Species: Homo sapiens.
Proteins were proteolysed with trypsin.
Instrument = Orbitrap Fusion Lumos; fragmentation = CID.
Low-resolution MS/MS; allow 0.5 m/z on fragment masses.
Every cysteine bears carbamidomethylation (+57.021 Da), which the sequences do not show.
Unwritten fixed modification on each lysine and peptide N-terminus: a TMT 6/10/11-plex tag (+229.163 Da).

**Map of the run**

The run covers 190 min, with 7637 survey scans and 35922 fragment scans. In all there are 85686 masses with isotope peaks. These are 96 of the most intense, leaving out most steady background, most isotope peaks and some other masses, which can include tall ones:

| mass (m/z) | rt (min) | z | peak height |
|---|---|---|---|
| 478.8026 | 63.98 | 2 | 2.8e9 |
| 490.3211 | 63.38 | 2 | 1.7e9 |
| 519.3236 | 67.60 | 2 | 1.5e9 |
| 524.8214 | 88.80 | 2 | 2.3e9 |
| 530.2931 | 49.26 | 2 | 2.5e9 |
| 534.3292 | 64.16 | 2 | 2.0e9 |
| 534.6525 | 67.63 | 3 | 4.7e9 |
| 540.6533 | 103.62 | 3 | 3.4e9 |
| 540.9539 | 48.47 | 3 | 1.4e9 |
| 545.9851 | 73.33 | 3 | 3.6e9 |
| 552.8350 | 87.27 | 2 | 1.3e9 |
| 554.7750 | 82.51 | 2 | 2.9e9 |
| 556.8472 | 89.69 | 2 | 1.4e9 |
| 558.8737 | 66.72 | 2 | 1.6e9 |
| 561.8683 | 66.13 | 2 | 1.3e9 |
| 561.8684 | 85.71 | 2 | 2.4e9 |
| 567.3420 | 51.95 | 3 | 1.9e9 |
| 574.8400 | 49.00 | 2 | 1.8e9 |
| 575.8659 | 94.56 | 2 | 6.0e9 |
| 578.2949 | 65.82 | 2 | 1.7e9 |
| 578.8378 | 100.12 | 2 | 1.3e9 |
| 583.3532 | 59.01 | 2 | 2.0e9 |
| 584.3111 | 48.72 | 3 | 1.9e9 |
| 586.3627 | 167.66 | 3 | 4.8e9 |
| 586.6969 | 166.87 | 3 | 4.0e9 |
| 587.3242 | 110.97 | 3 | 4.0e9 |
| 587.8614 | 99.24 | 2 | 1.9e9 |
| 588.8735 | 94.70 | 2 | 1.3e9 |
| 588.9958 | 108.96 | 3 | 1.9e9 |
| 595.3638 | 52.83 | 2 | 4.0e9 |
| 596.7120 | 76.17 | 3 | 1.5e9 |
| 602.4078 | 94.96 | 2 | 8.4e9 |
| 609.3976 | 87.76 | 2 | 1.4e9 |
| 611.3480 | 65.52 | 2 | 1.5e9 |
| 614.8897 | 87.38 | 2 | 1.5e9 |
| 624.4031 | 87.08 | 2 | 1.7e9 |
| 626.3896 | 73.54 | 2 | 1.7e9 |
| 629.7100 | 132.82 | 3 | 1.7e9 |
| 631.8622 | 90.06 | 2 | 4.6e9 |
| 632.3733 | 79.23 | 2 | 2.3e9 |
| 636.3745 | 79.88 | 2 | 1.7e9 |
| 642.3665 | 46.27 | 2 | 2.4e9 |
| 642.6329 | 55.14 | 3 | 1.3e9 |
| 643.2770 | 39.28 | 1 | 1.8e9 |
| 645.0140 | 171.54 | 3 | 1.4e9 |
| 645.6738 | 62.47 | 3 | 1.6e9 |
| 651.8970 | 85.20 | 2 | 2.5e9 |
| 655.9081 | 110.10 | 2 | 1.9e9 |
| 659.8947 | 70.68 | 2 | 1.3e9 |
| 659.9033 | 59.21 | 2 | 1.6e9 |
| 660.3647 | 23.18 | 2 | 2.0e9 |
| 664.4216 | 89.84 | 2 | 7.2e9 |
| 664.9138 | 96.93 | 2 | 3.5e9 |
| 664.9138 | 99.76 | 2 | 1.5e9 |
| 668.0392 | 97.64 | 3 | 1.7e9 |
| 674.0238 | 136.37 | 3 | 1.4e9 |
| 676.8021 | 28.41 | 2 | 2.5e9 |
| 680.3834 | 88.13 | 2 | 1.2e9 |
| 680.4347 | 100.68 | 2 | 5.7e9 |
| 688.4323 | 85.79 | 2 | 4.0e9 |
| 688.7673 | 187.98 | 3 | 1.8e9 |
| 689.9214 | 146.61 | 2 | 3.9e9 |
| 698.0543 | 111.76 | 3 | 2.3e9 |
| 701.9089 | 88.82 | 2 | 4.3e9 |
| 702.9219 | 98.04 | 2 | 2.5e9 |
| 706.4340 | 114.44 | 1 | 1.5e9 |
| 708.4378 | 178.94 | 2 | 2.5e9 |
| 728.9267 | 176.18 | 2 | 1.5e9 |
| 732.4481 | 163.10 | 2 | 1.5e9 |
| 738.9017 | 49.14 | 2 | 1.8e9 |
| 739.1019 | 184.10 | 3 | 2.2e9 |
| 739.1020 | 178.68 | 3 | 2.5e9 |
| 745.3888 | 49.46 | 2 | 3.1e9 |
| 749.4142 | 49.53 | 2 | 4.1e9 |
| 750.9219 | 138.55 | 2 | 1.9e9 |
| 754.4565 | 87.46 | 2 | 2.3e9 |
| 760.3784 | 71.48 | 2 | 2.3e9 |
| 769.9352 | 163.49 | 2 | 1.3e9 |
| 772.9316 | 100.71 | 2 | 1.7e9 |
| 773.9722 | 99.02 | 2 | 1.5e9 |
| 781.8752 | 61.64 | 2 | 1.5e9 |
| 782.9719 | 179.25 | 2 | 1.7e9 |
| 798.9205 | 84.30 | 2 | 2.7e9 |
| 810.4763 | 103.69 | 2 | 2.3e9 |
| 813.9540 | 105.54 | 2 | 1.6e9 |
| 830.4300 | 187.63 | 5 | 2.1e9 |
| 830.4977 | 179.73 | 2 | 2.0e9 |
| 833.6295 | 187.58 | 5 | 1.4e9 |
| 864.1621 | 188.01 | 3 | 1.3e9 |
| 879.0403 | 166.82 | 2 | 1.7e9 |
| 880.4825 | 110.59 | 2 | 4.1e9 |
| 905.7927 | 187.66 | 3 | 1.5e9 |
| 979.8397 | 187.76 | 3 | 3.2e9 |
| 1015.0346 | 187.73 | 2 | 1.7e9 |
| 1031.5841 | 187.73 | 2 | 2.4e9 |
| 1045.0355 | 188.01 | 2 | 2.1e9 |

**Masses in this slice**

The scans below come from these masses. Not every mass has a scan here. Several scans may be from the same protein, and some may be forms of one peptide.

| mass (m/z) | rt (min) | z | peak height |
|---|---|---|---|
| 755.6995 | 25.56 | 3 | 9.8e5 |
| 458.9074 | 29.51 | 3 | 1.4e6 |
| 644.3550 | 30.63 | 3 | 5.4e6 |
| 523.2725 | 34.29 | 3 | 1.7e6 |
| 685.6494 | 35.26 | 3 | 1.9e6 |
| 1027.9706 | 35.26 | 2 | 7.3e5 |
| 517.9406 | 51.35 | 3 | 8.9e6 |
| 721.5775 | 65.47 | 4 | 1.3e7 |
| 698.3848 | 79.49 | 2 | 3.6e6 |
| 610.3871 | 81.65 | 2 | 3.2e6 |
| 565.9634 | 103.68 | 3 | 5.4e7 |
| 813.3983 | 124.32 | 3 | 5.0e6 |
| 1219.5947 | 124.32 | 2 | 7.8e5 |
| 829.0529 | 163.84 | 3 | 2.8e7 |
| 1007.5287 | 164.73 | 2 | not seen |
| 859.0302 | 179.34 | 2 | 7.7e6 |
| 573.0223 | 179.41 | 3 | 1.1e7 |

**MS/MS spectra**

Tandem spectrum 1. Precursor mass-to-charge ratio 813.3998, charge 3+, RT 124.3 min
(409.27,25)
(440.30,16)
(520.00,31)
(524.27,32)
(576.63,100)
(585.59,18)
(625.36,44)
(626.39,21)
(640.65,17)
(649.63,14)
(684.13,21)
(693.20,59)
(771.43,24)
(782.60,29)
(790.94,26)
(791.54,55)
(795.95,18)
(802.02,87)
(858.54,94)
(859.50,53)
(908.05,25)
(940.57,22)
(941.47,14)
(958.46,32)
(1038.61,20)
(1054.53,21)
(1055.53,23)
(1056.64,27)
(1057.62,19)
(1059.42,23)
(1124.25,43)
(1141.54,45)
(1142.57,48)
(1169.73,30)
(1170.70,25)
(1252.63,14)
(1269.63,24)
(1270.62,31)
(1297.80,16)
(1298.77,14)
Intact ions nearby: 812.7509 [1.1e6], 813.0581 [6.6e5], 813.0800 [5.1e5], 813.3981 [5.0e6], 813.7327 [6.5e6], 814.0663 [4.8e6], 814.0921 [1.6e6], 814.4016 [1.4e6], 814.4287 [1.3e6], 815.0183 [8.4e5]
Ranking:
* IAQNDSPTLQSNEWTDSFR (0.99)
Fragment annotation: y3 = 409.27, y4 = 524.27, y5 = 625.36, y7 = 940.57, y8 = 1054.53, y9 = 1141.54, y10 = 1269.63, y13++ = 790.94, b5 = 771.43, b6 = 858.54, b8 = 1056.64, b9 = 1169.73, b9++ = 585.59, b10 = 1297.80, b10++ = 649.63, b11++ = 693.20, b15++ = 958.46, b17++ = 1059.42, y10-NH3 = 1252.63, b8-H2O = 1038.61, b9-H2O++ = 576.63, b10-H2O++ = 640.65, b11-H2O++ = 684.13, y5 13C = 626.39, b6 13C = 859.50, y7 13C = 941.47, b8 13C = 1057.62, b9 13C = 1170.70, b10 13C = 1298.77

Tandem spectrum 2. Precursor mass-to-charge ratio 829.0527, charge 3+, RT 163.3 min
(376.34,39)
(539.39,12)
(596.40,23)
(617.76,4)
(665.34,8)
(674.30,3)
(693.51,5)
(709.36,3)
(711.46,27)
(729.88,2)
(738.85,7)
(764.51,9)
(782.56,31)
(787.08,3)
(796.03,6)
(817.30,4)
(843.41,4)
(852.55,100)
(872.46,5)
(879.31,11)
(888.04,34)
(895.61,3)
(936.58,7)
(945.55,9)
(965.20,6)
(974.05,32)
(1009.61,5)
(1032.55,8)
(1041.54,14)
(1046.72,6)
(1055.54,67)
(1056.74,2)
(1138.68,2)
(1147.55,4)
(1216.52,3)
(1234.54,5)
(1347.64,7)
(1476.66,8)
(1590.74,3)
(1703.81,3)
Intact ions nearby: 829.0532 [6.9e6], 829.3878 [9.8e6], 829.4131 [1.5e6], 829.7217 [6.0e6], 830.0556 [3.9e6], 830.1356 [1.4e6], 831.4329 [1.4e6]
Ranking:
* FDGCYCDSLENLADGYK (0.99)
Fragment annotation: y1 = 376.34, y2 = 539.39, y3 = 596.40, y4 = 711.46, y5 = 782.56, y6 = 895.61, y7 = 1009.61, y8 = 1138.68, b4 = 709.36, b5 = 872.46, b6 = 1032.55, b7 = 1147.55, b8 = 1234.54, b9 = 1347.64, b9++ = 674.30, b10 = 1476.66, b10++ = 738.85, b11 = 1590.74, b11++ = 796.03, b12 = 1703.81, b12++ = 852.55, b13++ = 888.04, b14++ = 945.55, b15++ = 974.05, y4-H2O = 693.51, y5-H2O = 764.51, b8-H2O = 1216.52, b9-H2O++ = 665.34, b10-H2O++ = 729.88, b11-H2O++ = 787.08, b12-H2O++ = 843.41, b14-H2O++ = 936.58, b15-H2O++ = 965.20, b13-H2O++ or b13-NH3++ = 879.31

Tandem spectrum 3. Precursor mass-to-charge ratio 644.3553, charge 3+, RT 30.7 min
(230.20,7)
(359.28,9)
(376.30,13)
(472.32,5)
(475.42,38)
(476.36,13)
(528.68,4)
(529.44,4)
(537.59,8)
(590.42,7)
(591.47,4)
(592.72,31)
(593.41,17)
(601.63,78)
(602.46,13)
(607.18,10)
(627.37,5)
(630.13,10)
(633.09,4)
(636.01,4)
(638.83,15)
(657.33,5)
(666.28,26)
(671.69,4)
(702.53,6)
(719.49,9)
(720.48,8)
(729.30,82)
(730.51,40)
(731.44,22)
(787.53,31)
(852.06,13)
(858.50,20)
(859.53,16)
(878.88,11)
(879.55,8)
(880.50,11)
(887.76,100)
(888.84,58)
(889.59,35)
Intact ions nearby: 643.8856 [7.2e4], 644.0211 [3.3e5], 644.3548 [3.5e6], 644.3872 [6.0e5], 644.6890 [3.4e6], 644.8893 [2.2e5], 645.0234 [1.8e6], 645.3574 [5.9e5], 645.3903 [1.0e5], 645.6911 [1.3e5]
Ranking:
* ELEEQPTREDVK (0.99)
Fragment annotation: y1 = 376.30, y2 = 475.42, y3 = 590.42, y4 = 719.49, y7++ = 537.59, y8++ = 601.63, y9++ = 666.28, b1 = 359.28, b2 = 472.32, b5 = 858.50, b8++ = 607.18, b9++ = 671.69, b10++ = 729.30, y2 13C = 476.36

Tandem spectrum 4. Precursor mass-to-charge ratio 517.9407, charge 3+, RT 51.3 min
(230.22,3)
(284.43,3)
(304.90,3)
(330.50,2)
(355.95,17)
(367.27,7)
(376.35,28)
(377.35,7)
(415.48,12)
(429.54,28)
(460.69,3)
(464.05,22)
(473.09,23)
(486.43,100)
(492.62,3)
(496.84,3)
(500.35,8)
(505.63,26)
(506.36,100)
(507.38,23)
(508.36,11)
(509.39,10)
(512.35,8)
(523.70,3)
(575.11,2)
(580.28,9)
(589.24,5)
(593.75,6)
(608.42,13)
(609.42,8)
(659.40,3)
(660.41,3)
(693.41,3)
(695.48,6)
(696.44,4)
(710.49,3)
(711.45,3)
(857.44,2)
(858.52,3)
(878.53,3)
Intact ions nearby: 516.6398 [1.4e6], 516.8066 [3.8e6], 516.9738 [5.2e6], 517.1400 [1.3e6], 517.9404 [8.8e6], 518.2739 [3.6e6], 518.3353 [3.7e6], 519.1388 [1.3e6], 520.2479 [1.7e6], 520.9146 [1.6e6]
Ranking:
* HPMDFSTMK (0.99)
Fragment annotation: y1 = 376.35, y2 = 507.38, y3 = 608.42, y3++ = 304.90, y4 = 695.48, b1 = 367.27, b4 = 710.49, b4++ = 355.95, b5 = 857.44, b5++ = 429.54, b6++ = 473.09, b6-H2O++ = 464.05, y1 13C = 377.35, y2 13C = 508.36

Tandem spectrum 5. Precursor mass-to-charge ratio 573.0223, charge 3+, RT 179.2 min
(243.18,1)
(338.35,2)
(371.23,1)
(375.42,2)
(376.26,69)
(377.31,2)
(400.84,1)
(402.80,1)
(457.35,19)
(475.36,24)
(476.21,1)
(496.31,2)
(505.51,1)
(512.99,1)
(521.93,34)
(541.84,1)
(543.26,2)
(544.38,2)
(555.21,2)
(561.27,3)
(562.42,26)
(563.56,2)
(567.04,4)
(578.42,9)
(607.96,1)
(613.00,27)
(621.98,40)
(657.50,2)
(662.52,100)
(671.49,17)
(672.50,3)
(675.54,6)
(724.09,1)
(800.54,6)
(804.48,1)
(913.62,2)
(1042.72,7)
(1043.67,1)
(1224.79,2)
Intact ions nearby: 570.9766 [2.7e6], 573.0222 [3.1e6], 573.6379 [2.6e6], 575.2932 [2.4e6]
Ranking:
* TVLEQLELSVK (0.99)
Fragment annotation: y1 = 376.26, y2 = 475.36, y3 = 562.42, y4 = 675.54, y5 = 804.48, b4 = 672.50, b5 = 800.54, b6 = 913.62, b7 = 1042.72, b7++ = 521.93, b8++ = 578.42, b9++ = 621.98, b10++ = 671.49, y4-H2O = 657.50, b9-H2O = 1224.79, b9-H2O++ = 613.00, b10-H2O++ = 662.52, b6++ or y2-H2O = 457.35, p-H2O+++ = 567.04, y1 13C = 377.31, y2 13C = 476.21, y3 13C = 563.56, b7 13C = 1043.67

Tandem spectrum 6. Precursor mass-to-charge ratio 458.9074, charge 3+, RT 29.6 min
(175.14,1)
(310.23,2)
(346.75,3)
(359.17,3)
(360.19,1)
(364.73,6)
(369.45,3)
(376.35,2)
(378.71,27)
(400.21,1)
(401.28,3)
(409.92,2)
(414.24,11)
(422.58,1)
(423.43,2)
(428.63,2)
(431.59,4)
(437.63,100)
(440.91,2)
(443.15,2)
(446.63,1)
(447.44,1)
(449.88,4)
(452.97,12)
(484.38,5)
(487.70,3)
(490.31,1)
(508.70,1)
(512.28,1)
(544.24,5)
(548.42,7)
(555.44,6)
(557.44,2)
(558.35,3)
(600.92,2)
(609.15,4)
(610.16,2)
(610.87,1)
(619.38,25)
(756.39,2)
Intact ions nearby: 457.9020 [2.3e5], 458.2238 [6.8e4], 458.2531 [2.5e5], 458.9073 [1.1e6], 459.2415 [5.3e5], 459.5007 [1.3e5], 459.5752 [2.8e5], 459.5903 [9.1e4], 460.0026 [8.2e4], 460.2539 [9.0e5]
Ranking:
* EMEHAM[Oxidation]LIR (0.99)
Fragment annotation: y3 = 401.28, y4 = 548.42, b1 = 359.17, b5++ = 414.24, b6++ = 487.70, b7++ = 544.24, b8++ = 600.92, b4++ or y6++ = 378.71, y5 or b3 = 619.38, p-H2O+++ = 452.97

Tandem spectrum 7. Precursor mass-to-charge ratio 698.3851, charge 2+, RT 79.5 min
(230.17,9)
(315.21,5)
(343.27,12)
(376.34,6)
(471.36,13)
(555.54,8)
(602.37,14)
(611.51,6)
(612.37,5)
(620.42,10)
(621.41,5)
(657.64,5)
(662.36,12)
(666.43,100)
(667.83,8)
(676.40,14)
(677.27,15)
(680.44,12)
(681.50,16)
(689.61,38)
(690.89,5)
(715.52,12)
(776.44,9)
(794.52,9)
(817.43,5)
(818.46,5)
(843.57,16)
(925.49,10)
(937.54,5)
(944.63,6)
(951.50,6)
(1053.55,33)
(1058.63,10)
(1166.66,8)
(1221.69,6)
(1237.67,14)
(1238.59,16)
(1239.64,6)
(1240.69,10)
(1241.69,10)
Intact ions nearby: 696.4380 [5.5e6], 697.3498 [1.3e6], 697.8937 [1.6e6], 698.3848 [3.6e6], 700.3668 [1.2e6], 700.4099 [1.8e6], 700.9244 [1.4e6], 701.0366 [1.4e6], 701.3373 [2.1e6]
Ranking:
* LQMLQTNYR (0.99)
Fragment annotation: y5 = 681.50, y6 = 794.52, y7 = 925.49, y8 = 1053.55, b1 = 343.27, b2 = 471.36, b3 = 602.37, b4 = 715.52, b5 = 843.57, b6 = 944.63, b7 = 1058.63, b8 = 1221.69, y6-H2O = 776.44, a1 = 315.21, p-H2O++ = 689.61

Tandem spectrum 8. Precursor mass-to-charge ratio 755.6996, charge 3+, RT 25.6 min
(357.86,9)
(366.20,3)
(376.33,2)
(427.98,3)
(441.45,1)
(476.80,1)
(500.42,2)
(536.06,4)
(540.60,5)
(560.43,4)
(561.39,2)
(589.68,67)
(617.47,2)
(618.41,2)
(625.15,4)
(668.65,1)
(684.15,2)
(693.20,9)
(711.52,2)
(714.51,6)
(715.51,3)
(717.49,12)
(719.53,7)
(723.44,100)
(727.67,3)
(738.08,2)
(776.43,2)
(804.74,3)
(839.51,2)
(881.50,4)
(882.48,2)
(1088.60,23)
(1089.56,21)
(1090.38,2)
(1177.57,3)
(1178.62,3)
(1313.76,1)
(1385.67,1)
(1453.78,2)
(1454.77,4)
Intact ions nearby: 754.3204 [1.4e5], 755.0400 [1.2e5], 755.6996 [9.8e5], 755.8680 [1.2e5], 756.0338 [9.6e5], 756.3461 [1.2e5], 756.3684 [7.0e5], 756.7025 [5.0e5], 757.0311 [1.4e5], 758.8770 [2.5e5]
Ranking:
* SQGSPEDSAPQAS[Phospho]PGPSK (0.99)
Fragment annotation: y1 = 376.33, y3 = 560.43, y4 = 617.47, y5 = 714.51, y5++ = 357.86, y6 = 881.50, y9 = 1177.57, y9++ = 589.68, y10++ = 625.15, b9 = 1088.60, b11 = 1313.76, b12++ = 693.20, y7-H3PO4++ = 427.98, y9-H3PO4++ = 540.60, b9-H2O++ = 536.06, b13-H3PO4 = 1453.78, b13-H3PO4++ = 727.67, b15-H3PO4++ = 804.74, p-H3PO4+++ = 723.44, y9 13C = 1178.62

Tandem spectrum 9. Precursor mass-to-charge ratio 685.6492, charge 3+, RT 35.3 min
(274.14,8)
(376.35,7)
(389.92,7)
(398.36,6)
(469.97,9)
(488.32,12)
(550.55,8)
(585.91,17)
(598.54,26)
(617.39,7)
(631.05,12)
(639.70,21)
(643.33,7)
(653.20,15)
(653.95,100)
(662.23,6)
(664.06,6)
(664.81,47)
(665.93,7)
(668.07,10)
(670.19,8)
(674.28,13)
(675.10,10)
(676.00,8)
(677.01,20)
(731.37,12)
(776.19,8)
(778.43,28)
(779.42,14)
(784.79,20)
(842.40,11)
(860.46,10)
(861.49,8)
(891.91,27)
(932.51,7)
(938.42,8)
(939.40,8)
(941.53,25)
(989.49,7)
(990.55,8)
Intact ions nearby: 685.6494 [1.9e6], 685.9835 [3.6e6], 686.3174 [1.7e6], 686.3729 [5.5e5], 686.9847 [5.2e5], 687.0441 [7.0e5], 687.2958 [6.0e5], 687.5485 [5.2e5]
Ranking:
* STCSLCQEENEDVVR (0.99)
Fragment annotation: y2 = 274.14, y4 = 488.32, y5 = 617.39, y6 = 731.37, y7 = 860.46, y8 = 989.49, y10++ = 639.70, b5 = 778.43, b6 = 938.42, b6++ = 469.97, b8++ = 598.54, b11++ = 784.79, b9-H2O++ = 653.95, b5 13C = 779.42

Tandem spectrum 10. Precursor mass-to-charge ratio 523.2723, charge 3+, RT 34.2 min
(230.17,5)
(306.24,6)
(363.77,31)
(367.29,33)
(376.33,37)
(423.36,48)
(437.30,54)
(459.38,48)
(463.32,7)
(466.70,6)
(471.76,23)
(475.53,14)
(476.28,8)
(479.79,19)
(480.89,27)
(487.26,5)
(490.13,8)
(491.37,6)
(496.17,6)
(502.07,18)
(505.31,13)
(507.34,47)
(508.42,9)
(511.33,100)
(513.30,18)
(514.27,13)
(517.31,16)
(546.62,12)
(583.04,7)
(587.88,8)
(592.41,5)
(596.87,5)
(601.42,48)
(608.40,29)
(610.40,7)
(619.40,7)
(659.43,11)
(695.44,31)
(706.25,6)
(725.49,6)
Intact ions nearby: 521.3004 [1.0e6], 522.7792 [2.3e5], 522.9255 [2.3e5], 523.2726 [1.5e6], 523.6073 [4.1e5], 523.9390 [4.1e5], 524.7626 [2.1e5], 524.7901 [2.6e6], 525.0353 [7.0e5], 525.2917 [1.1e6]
Against scan 4, this peptide measures about 15.99 Da heavier. The peaks in common include that scan's b1, y1, y2, y3 and y4. Shifted by that mass, divided by the ion's charge: scan 4's b4++ to 363.77, b5++ to 437.30, b6++ to 480.89.
Ranking:
* HPM[Oxidation]DFSTMK (0.99)
Fragment annotation: y1 = 376.33, y2 = 507.34, y3 = 608.40, y4 = 695.44, y8++ = 601.42, b1 = 367.29, b3++ = 306.24, b4++ = 363.77, b5++ = 437.30, b6++ = 480.89, b8++ = 596.87, y8-H2O++ = 592.41, b6-H2O++ = 471.76, b8-H2O++ = 587.88, p-H2O+++ = 517.31, y2 13C = 508.42

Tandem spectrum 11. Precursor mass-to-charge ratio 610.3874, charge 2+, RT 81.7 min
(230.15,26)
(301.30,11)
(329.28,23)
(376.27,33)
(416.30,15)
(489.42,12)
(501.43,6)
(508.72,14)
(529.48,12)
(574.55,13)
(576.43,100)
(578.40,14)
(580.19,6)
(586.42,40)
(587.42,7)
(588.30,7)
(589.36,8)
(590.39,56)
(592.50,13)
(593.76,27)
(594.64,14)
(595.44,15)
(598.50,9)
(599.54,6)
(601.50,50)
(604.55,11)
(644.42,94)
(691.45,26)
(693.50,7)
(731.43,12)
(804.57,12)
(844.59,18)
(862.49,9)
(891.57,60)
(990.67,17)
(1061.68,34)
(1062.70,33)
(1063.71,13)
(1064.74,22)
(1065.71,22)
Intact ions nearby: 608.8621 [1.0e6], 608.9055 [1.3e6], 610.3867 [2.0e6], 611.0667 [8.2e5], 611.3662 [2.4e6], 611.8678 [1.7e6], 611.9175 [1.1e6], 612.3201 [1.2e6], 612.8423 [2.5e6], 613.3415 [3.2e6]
Ranking:
* VSIDSLK (0.99)
Fragment annotation: y1 = 376.27, y2 = 489.42, y3 = 576.43, y4 = 691.45, y5 = 804.57, y6 = 891.57, b1 = 329.28, b2 = 416.30, b3 = 529.48, b4 = 644.42, b5 = 731.43, b6 = 844.59, a1 = 301.30, a3 = 501.43, p-H2O++ = 601.50

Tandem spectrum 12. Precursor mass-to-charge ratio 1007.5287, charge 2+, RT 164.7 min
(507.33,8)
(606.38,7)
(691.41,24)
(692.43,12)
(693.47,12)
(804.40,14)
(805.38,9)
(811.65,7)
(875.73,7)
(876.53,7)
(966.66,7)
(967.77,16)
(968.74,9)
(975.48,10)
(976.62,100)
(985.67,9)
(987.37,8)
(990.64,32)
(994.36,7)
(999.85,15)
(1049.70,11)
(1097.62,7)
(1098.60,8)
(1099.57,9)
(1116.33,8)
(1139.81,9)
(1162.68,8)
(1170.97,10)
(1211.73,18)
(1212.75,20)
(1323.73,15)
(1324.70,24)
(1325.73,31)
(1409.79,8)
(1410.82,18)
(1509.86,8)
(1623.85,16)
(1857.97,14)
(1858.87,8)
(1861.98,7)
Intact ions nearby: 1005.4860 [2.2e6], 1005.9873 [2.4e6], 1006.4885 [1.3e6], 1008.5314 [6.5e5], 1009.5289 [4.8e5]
Ranking:
* YNVSCIMILPQYQR (0.90)
Fragment annotation: y5 = 691.41, y6 = 804.40, y13++ = 811.65, b2 = 507.33, b3 = 606.38, b4 = 693.47, b6 = 966.66, b7 = 1097.62, b9 = 1323.73, y5 13C = 692.43, y6 13C = 805.38

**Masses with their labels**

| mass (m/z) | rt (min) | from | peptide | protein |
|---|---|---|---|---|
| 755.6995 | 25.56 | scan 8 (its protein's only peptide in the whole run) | SQGSPEDSAPQAS[Phospho]PGPSK | GMIP (rests on one peptide) |
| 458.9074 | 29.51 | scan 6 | EMEHAM[Oxidation]LIR | TAOK3 |
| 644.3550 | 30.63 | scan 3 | ELEEQPTREDVK | KAT6A |
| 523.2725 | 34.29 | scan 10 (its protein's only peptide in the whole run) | HPM[Oxidation]DFSTMK | BRD7 (rests on one peptide) |
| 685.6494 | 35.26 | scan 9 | STCSLCQEENEDVVR | NSUN5 |
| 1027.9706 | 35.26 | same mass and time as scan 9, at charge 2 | STCSLCQEENEDVVR | NSUN5 |
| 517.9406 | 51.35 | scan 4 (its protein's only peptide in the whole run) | HPMDFSTMK | BRD7 (rests on one peptide) |
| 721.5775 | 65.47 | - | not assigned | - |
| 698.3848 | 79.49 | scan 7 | LQMLQTNYR | CNTLN |
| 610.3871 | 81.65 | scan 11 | VSIDSLK | CNTLN |
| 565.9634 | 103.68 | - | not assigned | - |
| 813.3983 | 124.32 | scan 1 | IAQNDSPTLQSNEWTDSFR | TAOK3 |
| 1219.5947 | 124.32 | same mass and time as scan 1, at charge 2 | IAQNDSPTLQSNEWTDSFR | TAOK3 |
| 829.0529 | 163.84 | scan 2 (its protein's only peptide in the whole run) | FDGCYCDSLENLADGYK | GLA (rests on one peptide) |
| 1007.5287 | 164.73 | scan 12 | YNVSCIMILPQYQR | KAT6A |
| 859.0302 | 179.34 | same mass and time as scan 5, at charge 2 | TVLEQLELSVK | KAT6A |
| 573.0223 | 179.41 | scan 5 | TVLEQLELSVK | KAT6A |

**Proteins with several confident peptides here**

- Scans 1 and 6: 2 peptides of Serine/threonine-protein kinase TAO3 (TAOK3, Q9H2K8). These scans cover residues 233-251 and 643-651 of its 898 residues.
- Scans 3, 5 and 12: 3 peptides of Histone acetyltransferase KAT6A (KAT6A, Q92794). These scans cover residues 46-56, 642-655 and 1331-1342 of its 2004 residues.
- Scans 7 and 11: 2 peptides of Centlein (CNTLN, Q9NXG0). These scans cover residues 566-574 and 1190-1196 of its 1405 residues.